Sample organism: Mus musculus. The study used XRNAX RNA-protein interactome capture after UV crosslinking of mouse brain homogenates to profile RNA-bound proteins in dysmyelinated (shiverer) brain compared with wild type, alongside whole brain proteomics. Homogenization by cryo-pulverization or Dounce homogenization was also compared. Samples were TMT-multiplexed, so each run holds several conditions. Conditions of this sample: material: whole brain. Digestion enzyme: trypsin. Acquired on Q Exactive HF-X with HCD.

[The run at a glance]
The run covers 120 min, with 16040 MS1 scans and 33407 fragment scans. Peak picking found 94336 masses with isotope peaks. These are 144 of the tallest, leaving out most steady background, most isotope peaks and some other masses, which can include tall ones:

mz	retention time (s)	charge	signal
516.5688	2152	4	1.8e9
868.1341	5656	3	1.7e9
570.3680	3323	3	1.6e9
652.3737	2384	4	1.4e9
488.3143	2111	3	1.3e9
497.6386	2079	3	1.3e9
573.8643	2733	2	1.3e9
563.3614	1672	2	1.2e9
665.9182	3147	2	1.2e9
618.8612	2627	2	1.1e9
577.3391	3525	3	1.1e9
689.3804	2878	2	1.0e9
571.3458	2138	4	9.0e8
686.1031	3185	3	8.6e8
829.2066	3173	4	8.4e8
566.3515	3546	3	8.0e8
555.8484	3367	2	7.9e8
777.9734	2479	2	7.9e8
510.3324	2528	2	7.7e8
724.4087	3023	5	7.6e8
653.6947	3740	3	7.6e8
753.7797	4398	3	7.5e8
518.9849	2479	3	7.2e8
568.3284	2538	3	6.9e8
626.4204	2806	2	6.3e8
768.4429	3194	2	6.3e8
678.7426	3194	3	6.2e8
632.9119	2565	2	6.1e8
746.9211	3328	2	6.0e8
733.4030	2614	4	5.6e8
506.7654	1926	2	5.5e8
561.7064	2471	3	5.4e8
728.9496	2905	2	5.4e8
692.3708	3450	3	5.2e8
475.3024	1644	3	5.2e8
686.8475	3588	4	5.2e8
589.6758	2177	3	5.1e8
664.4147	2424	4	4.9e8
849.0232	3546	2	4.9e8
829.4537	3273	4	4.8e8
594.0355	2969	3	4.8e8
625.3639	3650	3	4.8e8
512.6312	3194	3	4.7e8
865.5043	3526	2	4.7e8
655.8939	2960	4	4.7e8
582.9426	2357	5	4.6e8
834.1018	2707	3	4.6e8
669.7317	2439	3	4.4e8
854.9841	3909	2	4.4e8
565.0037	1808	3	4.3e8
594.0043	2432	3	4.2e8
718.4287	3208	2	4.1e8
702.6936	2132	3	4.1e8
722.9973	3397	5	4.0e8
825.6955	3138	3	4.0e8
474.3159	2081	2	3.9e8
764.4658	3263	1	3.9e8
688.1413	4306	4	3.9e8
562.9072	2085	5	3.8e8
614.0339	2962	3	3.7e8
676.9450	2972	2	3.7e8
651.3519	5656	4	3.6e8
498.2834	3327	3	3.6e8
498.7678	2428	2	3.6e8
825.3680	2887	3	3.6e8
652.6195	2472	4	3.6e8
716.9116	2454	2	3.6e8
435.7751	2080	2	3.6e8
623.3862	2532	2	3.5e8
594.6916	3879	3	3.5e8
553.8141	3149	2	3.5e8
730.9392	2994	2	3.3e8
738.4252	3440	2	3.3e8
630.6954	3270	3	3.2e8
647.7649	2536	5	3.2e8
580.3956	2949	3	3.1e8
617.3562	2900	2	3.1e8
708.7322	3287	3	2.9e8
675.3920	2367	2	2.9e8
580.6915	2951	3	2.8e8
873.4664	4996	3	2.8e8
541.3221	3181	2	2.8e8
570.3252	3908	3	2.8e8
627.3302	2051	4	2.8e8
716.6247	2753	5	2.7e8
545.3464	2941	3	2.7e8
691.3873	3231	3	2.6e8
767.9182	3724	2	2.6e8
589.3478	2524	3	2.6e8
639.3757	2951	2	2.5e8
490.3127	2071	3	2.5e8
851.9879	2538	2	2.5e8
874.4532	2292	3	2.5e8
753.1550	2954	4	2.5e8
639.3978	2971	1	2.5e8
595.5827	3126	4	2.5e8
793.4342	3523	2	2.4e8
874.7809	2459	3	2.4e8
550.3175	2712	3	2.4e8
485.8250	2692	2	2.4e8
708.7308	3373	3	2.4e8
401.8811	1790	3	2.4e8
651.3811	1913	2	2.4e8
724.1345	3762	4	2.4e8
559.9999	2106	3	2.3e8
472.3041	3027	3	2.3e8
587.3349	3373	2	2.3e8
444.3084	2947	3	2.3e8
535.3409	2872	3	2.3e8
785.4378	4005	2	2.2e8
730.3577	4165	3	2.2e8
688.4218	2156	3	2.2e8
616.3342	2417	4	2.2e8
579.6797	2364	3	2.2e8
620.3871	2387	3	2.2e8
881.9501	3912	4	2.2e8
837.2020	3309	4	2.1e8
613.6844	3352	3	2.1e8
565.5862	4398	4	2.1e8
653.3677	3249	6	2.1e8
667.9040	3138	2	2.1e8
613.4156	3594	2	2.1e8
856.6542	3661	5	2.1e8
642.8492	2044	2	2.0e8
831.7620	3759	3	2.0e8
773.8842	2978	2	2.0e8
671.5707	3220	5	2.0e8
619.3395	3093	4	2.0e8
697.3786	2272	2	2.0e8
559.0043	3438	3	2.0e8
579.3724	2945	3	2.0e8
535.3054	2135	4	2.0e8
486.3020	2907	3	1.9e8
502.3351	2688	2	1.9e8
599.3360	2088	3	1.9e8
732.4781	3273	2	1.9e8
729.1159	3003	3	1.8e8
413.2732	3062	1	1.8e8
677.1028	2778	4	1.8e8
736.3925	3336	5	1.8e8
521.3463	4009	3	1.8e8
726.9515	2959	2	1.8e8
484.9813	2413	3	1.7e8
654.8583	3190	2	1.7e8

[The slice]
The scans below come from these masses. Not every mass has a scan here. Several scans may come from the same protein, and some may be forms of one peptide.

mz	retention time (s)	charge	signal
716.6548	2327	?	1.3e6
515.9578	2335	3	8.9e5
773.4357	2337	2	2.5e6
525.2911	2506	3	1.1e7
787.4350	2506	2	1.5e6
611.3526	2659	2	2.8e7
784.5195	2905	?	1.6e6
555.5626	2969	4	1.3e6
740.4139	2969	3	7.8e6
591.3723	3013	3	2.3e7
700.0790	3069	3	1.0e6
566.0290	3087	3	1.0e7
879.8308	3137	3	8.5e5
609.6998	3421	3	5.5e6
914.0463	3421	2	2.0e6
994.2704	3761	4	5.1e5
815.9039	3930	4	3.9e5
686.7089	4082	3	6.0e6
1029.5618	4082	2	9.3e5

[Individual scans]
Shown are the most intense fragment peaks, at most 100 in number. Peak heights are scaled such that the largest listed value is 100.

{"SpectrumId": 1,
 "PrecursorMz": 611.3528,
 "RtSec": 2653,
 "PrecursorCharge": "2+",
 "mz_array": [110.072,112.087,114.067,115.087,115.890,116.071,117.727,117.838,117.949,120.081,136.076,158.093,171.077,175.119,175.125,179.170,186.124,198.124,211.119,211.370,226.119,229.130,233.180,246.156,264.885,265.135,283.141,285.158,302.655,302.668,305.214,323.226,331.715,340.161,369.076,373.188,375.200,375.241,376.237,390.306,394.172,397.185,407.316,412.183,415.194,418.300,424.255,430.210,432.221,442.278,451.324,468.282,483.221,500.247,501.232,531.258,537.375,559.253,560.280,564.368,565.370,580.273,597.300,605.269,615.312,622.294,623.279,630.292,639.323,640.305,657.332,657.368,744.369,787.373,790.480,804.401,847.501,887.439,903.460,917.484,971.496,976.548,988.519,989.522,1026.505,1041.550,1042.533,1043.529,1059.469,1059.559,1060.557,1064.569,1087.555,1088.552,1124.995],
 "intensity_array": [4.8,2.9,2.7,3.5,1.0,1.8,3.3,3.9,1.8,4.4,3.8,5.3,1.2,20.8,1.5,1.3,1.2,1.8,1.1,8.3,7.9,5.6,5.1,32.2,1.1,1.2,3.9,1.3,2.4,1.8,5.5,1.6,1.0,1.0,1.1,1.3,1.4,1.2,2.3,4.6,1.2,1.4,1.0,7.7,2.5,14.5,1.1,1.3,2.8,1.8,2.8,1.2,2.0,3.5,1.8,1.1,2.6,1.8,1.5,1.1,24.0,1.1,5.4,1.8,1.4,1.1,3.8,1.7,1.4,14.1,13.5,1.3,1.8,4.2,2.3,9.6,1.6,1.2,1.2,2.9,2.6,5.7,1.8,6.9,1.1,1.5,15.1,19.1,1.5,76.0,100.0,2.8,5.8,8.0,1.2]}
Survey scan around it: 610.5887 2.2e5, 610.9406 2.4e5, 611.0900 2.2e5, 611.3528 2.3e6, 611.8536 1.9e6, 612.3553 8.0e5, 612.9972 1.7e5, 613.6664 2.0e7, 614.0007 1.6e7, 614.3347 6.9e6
Explained peaks: 175.119 y1+ +R; 246.156 y2+ +A; 375.200 y3+ +E; 432.221 y4+ +G; 560.280 y5+ +Q; 657.332 y6+ +P; 804.401 y7+ +F; 418.300 b1+ +[TMTpro]-L; 565.370 b2+ +F; 790.480 b4+ +PQ; 847.501 b5+ +G; 976.548 b6+ +E; 158.093 y1-NH3+; 229.130 y2-NH3+; 415.194 y4-NH3+; 639.323 y6-H2O+; 640.305 y6-NH3+; 787.373 y7-NH3+; 390.306 a1+; 537.375 a2+; 283.141 internal PQG; 373.188 internal FPQ; 412.183 internal PQGE; 430.210 internal FPQG; 483.221 internal PQGEA; 112.087 R-NH3 immonium; 120.081 F immonium; 305.214 tag ion
First choice: [TMTpro]-LFPQGEAR
Estimated confidence: confident, 99%
From: Nestin (Nes, Q6P5H2)

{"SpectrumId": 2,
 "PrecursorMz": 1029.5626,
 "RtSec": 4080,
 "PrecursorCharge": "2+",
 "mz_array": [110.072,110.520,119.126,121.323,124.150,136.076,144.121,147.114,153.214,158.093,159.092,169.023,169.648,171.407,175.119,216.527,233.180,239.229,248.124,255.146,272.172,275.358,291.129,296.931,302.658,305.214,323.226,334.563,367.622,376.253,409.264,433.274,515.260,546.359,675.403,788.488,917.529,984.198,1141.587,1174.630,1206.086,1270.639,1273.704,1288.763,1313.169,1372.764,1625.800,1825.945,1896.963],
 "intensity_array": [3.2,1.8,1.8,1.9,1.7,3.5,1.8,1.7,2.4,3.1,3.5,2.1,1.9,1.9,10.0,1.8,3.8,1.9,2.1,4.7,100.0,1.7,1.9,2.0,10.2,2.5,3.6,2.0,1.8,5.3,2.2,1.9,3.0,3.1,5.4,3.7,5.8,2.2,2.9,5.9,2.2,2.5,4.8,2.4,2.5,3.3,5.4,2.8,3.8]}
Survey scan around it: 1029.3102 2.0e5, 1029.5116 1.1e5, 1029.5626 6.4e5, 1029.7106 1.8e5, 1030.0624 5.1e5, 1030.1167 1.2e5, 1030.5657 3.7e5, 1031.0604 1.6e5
Explained peaks: 175.119 y1+ +R; 272.172 y2+ +P; 1141.587 y10+; 1270.639 y11+ +E; 376.253 b1+ +[TMTpro]-A; 433.274 b2+ +G; 546.359 b3+ +L; 675.403 b4+ +E; 788.488 b5+ +L; 917.529 b6+ +E; 1174.630 b8+ +QE; 1273.704 b9+ +V; 1372.764 b10+ +V; 158.093 y1-NH3+; 255.146 y2-NH3+; 305.214 tag ion
First choice: [TMTpro]-AGLELEQEVVGLEDPR
Estimated confidence: confident, 99%
From: Nestin (Nes, Q6P5H2)

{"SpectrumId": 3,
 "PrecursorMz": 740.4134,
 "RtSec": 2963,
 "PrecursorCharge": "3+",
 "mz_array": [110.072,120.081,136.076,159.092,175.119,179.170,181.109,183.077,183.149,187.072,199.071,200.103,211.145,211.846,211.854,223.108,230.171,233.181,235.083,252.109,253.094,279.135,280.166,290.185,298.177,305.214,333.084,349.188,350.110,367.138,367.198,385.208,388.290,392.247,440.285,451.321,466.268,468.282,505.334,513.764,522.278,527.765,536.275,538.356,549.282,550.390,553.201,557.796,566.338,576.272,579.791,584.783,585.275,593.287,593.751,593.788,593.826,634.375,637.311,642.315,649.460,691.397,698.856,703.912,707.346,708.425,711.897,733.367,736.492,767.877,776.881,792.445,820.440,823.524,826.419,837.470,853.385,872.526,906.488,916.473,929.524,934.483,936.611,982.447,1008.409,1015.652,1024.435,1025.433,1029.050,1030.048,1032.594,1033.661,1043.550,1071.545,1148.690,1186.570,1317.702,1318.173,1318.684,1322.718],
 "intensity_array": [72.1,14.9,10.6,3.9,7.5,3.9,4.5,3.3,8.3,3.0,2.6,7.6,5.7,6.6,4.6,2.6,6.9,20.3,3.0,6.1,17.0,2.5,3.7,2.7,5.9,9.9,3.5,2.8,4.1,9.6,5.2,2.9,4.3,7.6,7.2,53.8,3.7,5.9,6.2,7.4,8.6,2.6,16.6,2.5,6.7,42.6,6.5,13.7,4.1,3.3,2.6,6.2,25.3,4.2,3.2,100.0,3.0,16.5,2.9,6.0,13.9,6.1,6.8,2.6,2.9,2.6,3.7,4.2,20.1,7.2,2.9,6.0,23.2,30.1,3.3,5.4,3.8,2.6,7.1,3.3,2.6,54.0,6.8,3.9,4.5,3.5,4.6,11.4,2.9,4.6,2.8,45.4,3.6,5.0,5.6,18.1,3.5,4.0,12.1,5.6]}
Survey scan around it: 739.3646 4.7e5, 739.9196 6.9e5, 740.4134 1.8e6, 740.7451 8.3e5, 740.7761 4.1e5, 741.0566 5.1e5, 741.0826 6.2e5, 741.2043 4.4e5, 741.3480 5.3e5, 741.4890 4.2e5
Explained peaks: 451.321 y1+ +K[TMTpro]; 550.390 y2+ +V; 649.460 y3+ +V; 736.492 y4+ +S; 823.524 y5+ +S; 936.611 y6+ +L; 1033.661 y7+ +P; 1148.690 y8+ +D; 392.247 b1+ +[TMTpro]-S; 505.334 b2+ +L; 634.375 b3+ +E; 691.397 b4+ +G; 820.440 b5+ +E; 934.483 b6+ +N; 1071.545 b7+ +H; 536.275 b7++; 1186.570 b8+ +D; 593.788 b8++; 642.315 b9++ +P; 698.856 b10++ +L; 1015.652 y7-H2O+; 566.338 y8-NH3++; 916.473 b6-H2O+; 527.765 b7-NH3++; 584.783 b8-H2O++; 585.275 b8-NH3++; 733.367 b11-H2O++; 776.881 b12-H2O++; 826.419 b13-H2O++; 792.445 a5+; 906.488 a6+; 1043.550 a7+; 183.149 internal PL-CO; 187.072 internal EG; 211.145 internal PL; 252.109 internal NH; 253.094 internal HD; 280.166 internal PLS-H2O; 298.177 internal PLS; 367.138 internal NHD; 385.208 internal PLSS; 110.072 H immonium; 305.214 tag ion
First choice: [TMTpro]-SLEGENHDPLSSVVK[TMTpro]
Estimated confidence: confident, 99%
From: Nestin (Nes, Q6P5H2)

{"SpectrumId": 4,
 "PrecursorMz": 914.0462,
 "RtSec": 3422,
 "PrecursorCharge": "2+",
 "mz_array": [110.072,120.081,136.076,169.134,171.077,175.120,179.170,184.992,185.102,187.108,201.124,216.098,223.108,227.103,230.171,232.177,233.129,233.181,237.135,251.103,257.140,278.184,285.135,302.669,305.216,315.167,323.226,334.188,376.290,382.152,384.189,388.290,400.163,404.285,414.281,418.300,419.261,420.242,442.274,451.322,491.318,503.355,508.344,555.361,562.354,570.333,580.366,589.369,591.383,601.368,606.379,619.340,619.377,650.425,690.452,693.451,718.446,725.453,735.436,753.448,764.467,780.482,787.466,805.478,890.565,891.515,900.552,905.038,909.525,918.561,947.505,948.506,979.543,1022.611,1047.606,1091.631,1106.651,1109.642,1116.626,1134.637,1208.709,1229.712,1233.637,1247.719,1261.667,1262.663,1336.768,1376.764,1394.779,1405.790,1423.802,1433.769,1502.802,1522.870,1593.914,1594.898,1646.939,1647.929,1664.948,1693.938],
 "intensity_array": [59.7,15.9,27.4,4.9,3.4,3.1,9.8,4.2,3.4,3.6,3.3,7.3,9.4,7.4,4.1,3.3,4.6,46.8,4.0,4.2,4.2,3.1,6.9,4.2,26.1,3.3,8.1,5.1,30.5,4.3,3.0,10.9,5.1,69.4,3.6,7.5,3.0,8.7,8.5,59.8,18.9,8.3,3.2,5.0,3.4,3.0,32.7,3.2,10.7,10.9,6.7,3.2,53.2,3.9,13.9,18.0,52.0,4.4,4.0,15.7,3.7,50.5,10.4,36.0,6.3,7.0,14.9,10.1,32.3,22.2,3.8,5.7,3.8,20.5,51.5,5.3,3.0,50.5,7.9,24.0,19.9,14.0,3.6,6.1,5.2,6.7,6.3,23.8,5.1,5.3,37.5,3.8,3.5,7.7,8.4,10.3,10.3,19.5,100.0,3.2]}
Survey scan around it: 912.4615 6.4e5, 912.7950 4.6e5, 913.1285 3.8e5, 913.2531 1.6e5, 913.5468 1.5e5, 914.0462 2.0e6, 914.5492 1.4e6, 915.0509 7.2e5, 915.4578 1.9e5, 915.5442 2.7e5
Explained peaks: 451.322 y1+ +K[TMTpro]; 580.366 y2+ +E; 693.451 y3+ +L; 780.482 y4+ +S; 909.525 y5+ +E; 1022.611 y6+ +L; 1109.642 y7+ +S; 1208.709 y8+ +V; 1336.768 y9+ +Q; 1423.802 y10+ +S; 404.285 b1+ +[TMTpro]-V; 491.318 b2+ +S; 619.377 b3+ +Q; 718.446 b4+ +V; 805.478 b5+ +S; 918.561 b6+ +L; 1047.606 b7+ +E; 1134.637 b8+ +S; 1247.719 b9+ +L; 1376.764 b10+ +E; 562.354 y2-H2O+; 891.515 y5-H2O+; 1091.631 y7-H2O+; 1405.790 y10-H2O+; 601.368 b3-H2O+; 787.466 b5-H2O+; 900.552 b6-H2O+; 1116.626 b8-H2O+; 1229.712 b9-H2O+; 376.290 a1+; 591.383 a3+; 690.452 a4+; 890.565 a6+; 905.038 p-H2O++; 187.108 internal VS; 201.124 internal SL; 216.098 internal SQ; 315.167 internal SQV; 305.216 tag ion
First choice: [TMTpro]-VSQVSLESLEK[TMTpro]
Estimated confidence: confident, 99%
From: Nestin (Nes, Q6P5H2)

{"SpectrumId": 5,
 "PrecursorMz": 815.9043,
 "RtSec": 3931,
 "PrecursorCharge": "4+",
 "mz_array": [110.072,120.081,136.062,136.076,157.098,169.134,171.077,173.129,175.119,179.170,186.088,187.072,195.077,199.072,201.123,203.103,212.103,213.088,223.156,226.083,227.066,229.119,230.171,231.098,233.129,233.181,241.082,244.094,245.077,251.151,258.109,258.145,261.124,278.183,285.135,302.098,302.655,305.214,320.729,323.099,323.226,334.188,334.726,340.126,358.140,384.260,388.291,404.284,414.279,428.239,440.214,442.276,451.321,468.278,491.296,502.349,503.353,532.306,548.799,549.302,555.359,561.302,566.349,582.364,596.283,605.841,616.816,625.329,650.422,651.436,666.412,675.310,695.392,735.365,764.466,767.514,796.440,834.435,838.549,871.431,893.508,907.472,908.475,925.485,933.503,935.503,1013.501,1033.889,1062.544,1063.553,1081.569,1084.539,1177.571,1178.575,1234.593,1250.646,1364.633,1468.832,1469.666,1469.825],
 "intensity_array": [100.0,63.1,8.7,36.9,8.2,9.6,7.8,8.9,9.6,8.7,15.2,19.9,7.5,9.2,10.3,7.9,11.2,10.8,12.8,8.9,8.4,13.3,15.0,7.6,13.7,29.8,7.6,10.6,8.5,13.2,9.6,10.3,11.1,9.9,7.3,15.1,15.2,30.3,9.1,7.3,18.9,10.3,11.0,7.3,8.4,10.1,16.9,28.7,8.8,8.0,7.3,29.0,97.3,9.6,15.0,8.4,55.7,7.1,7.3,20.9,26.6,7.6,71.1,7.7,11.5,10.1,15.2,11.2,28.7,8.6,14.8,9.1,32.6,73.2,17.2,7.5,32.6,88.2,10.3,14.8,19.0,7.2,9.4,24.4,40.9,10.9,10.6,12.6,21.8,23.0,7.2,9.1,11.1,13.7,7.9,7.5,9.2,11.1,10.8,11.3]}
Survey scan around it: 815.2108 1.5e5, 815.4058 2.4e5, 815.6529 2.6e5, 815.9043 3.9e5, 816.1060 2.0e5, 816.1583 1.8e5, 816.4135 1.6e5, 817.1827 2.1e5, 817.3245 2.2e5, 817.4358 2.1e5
Explained peaks: 451.321 y1+ +K[TMTpro]; 566.349 y2+ +D; 695.392 y3+ +E; 796.440 y4+ +T; 925.485 y5+ +E; 1081.569 y7+ +GV; 491.296 b1+ +[TMTpro]-W; 735.365 b3+ +ED; 834.435 b4+ +V; 933.503 b5+ +V; 1062.544 b6+ +E; 1177.571 b7+ +D; 1234.593 b8+ +G; 907.472 y5-H2O+; 1063.553 y7-H2O+; 226.083 internal GEG-H2O; 244.094 internal GEG; 258.145 internal SLG; 302.098 internal EDG; 305.214 tag ion; 908.475 y5-H2O+ isotope; 1178.575 b7+ isotope
First choice: [TMTpro]-WEDVVEDGEGQEASLGATGVETEDK[TMTpro] as its M+2 isotope
Estimated confidence: confident, 98%
From: Nestin (Nes, Q6P5H2)

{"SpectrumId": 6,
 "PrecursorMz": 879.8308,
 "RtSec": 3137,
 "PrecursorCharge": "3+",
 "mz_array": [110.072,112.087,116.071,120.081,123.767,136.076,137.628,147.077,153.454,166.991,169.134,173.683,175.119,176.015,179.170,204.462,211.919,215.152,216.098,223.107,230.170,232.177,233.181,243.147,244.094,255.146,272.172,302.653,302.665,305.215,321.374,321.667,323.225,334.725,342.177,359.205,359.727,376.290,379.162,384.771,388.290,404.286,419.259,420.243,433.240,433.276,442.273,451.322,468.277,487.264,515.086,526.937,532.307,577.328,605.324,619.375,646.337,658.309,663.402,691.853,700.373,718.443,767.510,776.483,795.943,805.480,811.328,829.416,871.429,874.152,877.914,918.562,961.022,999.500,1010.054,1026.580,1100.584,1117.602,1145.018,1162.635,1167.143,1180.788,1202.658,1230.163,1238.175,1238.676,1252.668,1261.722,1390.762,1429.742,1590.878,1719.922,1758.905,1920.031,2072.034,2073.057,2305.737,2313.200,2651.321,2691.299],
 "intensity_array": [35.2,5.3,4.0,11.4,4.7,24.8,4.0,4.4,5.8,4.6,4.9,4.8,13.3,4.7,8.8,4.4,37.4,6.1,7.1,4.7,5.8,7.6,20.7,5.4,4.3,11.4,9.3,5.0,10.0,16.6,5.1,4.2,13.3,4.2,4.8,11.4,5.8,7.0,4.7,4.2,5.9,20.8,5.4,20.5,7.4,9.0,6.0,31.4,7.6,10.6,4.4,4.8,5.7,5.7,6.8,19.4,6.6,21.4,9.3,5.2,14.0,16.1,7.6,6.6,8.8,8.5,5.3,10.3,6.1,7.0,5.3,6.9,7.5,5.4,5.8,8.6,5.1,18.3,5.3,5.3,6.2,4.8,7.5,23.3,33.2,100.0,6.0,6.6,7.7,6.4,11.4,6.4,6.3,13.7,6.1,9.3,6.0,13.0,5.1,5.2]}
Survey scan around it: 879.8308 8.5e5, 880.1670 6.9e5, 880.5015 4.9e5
Compared with scan 4, the neutral mass is about 810.39 Da heavier. The peaks in common include scan 4's b1+, b3+, b4+, b5+ and b6+. Shifted by that mass: scan 4's y1+ to 1261.722 (y8+ here), y2+ to 1390.762 (y9+ here), y4+ to 1590.878 (y11+ here), y5+ to 1719.922 (y12+ here), y7+ to 1920.031 (y14+ here).
Explained peaks: 175.119 y1+ +R; 272.172 y2+ +P; 359.205 y3+ +S; 487.264 y4+ +Q; 700.373 y6+ +NV; 829.416 y7+ +E; 1261.722 y8+ +K[TMTpro]; 1390.762 y9+ +E; 1590.878 y11+ +SL; 795.943 y11++; 1719.922 y12+ +E; 1920.031 y14+ +SL; 1010.054 y15++ +V; 1117.602 y17++ +SQ; 404.286 b1+ +[TMTpro]-V; 619.375 b3+ +SQ; 718.443 b4+ +V; 805.480 b5+ +S; 918.562 b6+ +L; 1026.580 b13++; 255.146 y2-NH3+; 342.177 y3-NH3+; 376.290 a1+; 874.152 p-NH3+++; 112.087 R-NH3 immonium; 305.215 tag ion
First choice: [TMTpro]-VSQVSLESLEK[TMTpro]ENVQSPR
Estimated confidence: confident, 99%
From: Nestin (Nes, Q6P5H2)

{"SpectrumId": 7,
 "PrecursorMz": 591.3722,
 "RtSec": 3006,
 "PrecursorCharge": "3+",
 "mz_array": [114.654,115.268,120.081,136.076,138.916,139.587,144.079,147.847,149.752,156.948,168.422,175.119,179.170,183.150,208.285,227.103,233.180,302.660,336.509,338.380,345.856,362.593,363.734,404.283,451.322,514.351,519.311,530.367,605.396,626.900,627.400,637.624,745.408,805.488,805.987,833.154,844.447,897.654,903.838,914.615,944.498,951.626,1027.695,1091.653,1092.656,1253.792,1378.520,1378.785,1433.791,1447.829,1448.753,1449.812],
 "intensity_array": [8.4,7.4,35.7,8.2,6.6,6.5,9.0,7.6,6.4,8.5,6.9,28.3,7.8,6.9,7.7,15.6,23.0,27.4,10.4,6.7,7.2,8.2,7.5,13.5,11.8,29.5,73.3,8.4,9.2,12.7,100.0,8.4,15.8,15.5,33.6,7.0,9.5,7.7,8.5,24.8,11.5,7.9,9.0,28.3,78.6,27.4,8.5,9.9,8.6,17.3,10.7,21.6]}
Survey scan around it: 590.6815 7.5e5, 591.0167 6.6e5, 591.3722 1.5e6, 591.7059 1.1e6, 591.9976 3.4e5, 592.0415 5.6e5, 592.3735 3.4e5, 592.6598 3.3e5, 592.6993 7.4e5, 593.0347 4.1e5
Explained peaks: 175.119 y1+ +R; 914.615 y5+; 1027.695 y6+ +L; 514.351 y6++; 1253.792 y8+ +PE; 627.400 y8++; 404.283 b1+ +[TMTpro]-V; 519.311 b2+ +D; 745.408 b4+ +PE
First choice: [TMTpro]-VDPELPK[TMTpro]PLR
Estimated confidence: confident, 98%
From: Nestin (Nes, Q6P5H2)

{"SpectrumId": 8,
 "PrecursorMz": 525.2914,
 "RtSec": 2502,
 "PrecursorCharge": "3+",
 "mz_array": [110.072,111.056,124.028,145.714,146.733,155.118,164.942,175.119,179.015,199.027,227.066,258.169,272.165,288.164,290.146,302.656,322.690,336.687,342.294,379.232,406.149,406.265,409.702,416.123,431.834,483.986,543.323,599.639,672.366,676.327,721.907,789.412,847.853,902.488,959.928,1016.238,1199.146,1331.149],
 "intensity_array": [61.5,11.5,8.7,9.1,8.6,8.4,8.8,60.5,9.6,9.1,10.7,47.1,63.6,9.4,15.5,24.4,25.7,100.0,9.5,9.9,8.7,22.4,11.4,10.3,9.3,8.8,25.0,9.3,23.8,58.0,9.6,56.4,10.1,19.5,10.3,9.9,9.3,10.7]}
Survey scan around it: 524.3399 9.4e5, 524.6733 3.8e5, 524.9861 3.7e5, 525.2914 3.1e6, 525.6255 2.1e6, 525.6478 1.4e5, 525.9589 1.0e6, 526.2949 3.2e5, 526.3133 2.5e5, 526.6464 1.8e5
Explained peaks: 175.119 y1+ +R; 290.146 y2+ +D; 676.327 y6+; 789.412 y7+ +L; 406.265 b1+ +[TMTpro]-T; 543.323 b2+ +H; 272.165 b2++; 672.366 b3+ +E; 336.687 b3++; 110.072 H immonium
First choice: [TMTpro]-THEILGSLEDR
Estimated confidence: confident, 99%
From: Nestin (Nes, Q6P5H2)

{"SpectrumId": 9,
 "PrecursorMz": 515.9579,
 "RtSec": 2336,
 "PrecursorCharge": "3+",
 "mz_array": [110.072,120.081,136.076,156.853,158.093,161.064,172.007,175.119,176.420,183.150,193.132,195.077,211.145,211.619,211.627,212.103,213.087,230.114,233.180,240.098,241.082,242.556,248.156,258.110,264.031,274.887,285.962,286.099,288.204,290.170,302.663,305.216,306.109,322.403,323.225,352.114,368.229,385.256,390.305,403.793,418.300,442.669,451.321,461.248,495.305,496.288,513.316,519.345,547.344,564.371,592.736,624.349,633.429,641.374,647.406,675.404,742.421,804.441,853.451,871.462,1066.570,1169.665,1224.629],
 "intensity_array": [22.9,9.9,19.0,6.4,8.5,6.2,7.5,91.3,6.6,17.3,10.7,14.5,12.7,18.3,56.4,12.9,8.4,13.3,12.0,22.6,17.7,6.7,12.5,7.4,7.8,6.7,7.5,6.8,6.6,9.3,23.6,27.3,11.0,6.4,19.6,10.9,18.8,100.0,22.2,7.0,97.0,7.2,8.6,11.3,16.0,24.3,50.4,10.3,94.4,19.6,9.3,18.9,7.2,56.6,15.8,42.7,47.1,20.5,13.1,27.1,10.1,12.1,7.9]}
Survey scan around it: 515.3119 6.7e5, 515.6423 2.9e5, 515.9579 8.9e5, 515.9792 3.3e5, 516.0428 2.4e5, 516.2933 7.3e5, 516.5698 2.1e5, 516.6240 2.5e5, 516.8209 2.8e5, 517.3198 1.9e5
Explained peaks: 175.119 y1+ +R; 288.204 y2+ +L; 385.256 y3+ +P; 193.132 y3++; 513.316 y4+ +Q; 641.374 y5+ +Q; 742.421 y6+ +T; 871.462 y7+ +E; 418.300 b1+ +[TMTpro]-L; 547.344 b2+ +E; 675.404 b3+ +Q; 804.441 b4+ +E; 158.093 y1-NH3+; 368.229 y3-NH3+; 495.305 y4-H2O+; 496.288 y4-NH3+; 624.349 y5-NH3+; 853.451 y7-H2O+; 390.305 a1+; 519.345 a2+; 647.406 a3+; 183.150 internal PL-CO; 211.145 internal PL; 212.103 internal TQ-H2O; 230.114 internal TQ; 240.098 internal EQ-H2O; 258.110 internal EQ; 305.216 tag ion
First choice: [TMTpro]-LEQETQQPLR
Estimated confidence: confident, 99%
From: Nestin (Nes, Q6P5H2)

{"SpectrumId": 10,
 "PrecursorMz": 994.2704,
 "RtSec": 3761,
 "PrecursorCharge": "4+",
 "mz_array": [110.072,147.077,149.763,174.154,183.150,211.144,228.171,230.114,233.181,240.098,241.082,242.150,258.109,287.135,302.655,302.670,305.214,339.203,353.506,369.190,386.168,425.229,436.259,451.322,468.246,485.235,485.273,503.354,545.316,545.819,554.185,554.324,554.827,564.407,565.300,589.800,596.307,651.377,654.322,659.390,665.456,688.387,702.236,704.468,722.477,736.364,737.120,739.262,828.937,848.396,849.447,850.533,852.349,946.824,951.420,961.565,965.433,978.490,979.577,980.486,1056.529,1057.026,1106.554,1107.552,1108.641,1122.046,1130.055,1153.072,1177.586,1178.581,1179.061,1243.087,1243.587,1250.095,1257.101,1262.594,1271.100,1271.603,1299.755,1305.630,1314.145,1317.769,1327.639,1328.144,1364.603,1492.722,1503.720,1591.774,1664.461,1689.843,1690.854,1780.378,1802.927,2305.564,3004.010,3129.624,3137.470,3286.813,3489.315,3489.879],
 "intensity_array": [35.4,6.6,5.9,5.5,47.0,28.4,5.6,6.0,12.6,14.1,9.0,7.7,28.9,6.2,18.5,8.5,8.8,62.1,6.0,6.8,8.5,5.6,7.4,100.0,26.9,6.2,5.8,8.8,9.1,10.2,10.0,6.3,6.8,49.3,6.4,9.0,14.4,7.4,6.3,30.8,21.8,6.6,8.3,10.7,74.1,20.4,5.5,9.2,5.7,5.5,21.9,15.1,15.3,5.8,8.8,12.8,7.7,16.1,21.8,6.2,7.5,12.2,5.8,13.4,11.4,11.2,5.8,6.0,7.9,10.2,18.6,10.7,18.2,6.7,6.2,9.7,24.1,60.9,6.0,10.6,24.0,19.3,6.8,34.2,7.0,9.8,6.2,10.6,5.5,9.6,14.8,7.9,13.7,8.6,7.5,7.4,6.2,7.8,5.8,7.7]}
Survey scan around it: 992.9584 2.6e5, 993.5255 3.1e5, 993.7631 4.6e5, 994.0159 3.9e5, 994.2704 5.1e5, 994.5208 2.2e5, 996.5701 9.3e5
Explained peaks: 451.322 y1+ +K[TMTpro]; 564.407 y2+ +L; 665.456 y3+ +T; 722.477 y4+ +G; 850.533 y5+ +Q; 979.577 y6+ +E; 554.324 y7++ +Q; 1317.769 y9+ +PL; 659.390 y9++; 436.259 b1+ +[TMTpro]-M; 565.300 b2+ +E; 736.364 b4+ +NG; 849.447 b5+ +L; 978.490 b6+ +E; 1106.554 b7+ +Q; 1177.586 b8+ +A; 1689.843 b13+; 1802.927 b14+ +L; 1056.529 b17++ +HGD; 1271.100 b21++; 1327.639 b22++ +I; 704.468 y4-H2O+; 961.565 y6-H2O+; 545.316 y7-H2O++; 1299.755 y9-H2O+; 1262.594 b21-NH3++; 240.098 internal AEG-H2O; 258.109 internal AEG; 287.135 internal QGT; 339.203 internal PLQ; 386.168 internal QEQ; 468.246 internal PLQE; 596.307 internal PLQEQ; 110.072 H immonium; 305.214 tag ion; 545.819 y7-H2O++ isotope; 554.827 y7++ isotope; 1057.026 b17++ isotope; 1107.552 b7+ isotope; 1178.581 b8+ isotope; 1271.603 b21++ isotope; 1328.144 b22++ isotope; 1690.854 b13+ isotope
First choice: [TMTpro]-MENGLEQAEGQVVLHGDEDQGIPLQEQGTLK[TMTpro] as its M+3 isotope
Estimated confidence: probable, 85%
Lower-ranked matches: [TMTpro]-MENGLEQ[Deamidated]AEGQVVLHGDEDQGIPLQEQGTLK[TMTpro] as its M+2 isotope (unlikely, 5%)
From: Nestin (Nes, Q6P5H2)

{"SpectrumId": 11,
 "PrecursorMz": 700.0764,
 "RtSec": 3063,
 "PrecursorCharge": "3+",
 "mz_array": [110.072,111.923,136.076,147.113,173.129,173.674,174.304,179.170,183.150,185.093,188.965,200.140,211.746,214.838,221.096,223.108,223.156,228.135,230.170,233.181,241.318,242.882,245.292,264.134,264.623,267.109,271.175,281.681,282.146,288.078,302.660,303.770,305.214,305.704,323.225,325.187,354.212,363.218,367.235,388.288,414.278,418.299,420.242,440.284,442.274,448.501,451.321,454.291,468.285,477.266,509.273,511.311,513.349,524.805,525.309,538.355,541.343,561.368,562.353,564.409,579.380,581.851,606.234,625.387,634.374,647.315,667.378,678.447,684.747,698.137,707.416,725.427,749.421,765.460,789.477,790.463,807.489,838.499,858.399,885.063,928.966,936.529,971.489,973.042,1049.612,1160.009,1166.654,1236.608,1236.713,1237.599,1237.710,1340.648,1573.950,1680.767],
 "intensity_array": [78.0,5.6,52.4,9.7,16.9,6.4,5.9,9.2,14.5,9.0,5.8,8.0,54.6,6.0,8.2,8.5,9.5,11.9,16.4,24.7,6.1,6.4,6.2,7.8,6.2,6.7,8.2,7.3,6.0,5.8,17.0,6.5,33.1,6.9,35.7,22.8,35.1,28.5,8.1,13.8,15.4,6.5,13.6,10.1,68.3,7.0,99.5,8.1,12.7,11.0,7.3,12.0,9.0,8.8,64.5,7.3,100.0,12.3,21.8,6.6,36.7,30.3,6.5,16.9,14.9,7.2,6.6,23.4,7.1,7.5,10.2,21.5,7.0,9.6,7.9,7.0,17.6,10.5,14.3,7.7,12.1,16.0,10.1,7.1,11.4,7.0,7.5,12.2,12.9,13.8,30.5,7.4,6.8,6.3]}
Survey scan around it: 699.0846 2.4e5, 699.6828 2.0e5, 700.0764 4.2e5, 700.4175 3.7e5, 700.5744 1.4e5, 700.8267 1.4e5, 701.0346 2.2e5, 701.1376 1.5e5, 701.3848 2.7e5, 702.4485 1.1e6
Explained peaks: 451.321 y1+ +K[TMTpro]; 579.380 y2+ +Q; 678.447 y3+ +V; 807.489 y4+ +E; 936.529 y5+ +E; 442.274 b1+ +[TMTpro]-H; 541.343 b2+ +V; 271.175 b2++; 725.427 b4+ +PS; 363.218 b4++; 468.285 b6++ +PL; 1049.612 b7+ +N; 525.309 b7++; 581.851 b8++ +L; 561.368 y2-H2O+; 562.353 y2-NH3+; 281.681 y2-NH3++; 789.477 y4-H2O+; 790.463 y4-NH3+; 707.416 b4-H2O+; 354.212 b4-H2O++; 414.278 a1+; 513.349 a2+; 185.093 internal PS; 200.140 internal LN-CO; 228.135 internal LN; 264.134 internal PSP-H2O; 282.146 internal PSP; 325.187 internal PLN; 509.273 internal PSPLN; 110.072 H immonium; 305.214 tag ion
First choice: [TMTpro]-HVPSPLNLEEVQK[TMTpro]
Estimated confidence: confident, 99%
From: SH3-containing GRB2-like protein 3-interacting protein 1 (Sgip1, Q8VD37)

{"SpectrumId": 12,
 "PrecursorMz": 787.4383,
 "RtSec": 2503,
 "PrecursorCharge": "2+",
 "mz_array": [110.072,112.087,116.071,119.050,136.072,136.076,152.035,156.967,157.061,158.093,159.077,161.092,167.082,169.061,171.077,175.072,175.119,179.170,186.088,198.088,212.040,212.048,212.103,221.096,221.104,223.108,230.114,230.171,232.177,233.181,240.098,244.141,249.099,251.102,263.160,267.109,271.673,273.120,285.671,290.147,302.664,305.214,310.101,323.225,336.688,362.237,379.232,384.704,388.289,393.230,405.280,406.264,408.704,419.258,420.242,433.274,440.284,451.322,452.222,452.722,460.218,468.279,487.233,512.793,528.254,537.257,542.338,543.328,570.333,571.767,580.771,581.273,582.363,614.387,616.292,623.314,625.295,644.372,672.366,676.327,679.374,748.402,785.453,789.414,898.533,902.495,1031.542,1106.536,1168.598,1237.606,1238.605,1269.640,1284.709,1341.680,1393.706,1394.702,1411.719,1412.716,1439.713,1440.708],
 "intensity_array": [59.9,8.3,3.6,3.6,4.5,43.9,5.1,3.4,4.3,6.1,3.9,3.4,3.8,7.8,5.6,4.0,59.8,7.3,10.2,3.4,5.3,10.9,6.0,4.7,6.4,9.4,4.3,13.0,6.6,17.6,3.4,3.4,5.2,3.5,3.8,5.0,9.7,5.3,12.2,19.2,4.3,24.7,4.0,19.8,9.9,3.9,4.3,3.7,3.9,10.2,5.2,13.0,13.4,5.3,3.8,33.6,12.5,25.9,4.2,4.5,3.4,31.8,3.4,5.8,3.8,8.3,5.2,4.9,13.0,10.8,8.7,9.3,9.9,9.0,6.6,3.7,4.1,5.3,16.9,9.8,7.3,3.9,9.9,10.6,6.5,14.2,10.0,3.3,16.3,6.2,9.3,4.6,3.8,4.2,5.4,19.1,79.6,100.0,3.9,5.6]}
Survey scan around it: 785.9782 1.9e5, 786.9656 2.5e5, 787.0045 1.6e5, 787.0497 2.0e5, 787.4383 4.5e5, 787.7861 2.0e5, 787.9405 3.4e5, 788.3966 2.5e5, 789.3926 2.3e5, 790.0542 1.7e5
The same neutral mass as scan 8, at another charge and at about the same time. Recurring here: that scan's b1+, b2+, b3+, y1+, y2+, y6+ and y7+.
Explained peaks: 175.119 y1+ +R; 290.147 y2+ +D; 676.327 y6+; 789.414 y7+ +L; 902.495 y8+ +I; 1031.542 y9+ +E; 1168.598 y10+ +H; 406.264 b1+ +[TMTpro]-T; 543.328 b2+ +H; 672.366 b3+ +E; 785.453 b4+ +I; 898.533 b5+ +L; 1284.709 b9+; 158.093 y1-NH3+; 273.120 y2-NH3+; 512.793 b7-H2O++; 644.372 a3+; 110.072 H immonium; 112.087 R-NH3 immonium; 305.214 tag ion
First choice: [TMTpro]-THEILGSLEDR
Estimated confidence: probable, 90%
From: Nestin (Nes, Q6P5H2)

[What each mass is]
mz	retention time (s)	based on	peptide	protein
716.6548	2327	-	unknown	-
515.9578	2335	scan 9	[TMTpro]-LEQETQQPLR	Nes
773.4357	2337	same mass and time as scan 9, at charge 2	[TMTpro]-LEQETQQPLR	Nes
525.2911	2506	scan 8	[TMTpro]-THEILGSLEDR	Nes
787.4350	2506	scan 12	[TMTpro]-THEILGSLEDR	Nes
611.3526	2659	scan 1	[TMTpro]-LFPQGEAR	Nes
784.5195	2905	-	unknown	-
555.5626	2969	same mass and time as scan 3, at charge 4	[TMTpro]-SLEGENHDPLSSVVK[TMTpro]	Nes
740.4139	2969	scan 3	[TMTpro]-SLEGENHDPLSSVVK[TMTpro]	Nes
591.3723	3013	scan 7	[TMTpro]-VDPELPK[TMTpro]PLR	Nes
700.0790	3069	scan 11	[TMTpro]-HVPSPLNLEEVQK[TMTpro]	Sgip1
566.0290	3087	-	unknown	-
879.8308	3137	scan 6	[TMTpro]-VSQVSLESLEK[TMTpro]ENVQSPR	Nes
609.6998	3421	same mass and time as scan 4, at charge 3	[TMTpro]-VSQVSLESLEK[TMTpro]	Nes
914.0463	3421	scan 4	[TMTpro]-VSQVSLESLEK[TMTpro]	Nes
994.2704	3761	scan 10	[TMTpro]-MENGLEQAEGQVVLHGDEDQGIPLQEQGTLK[TMTpro] as its M+3 isotope	Nes
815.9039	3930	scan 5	[TMTpro]-WEDVVEDGEGQEASLGATGVETEDK[TMTpro] as its M+2 isotope	Nes
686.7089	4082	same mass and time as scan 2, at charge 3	[TMTpro]-AGLELEQEVVGLEDPR	Nes
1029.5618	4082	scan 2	[TMTpro]-AGLELEQEVVGLEDPR	Nes

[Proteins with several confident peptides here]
- Scans 1, 2, 3, 4, 5, 6, 7, 8, 9, 10 and 12: 10 peptides of Nestin (Nes, Q6P5H2). These scans cover residues 879-896, 913-923, 977-991, 1043-1052, 1067-1076, 1233-1257, 1354-1369, 1576-1583 and 1801-1831 of its 1864 residues.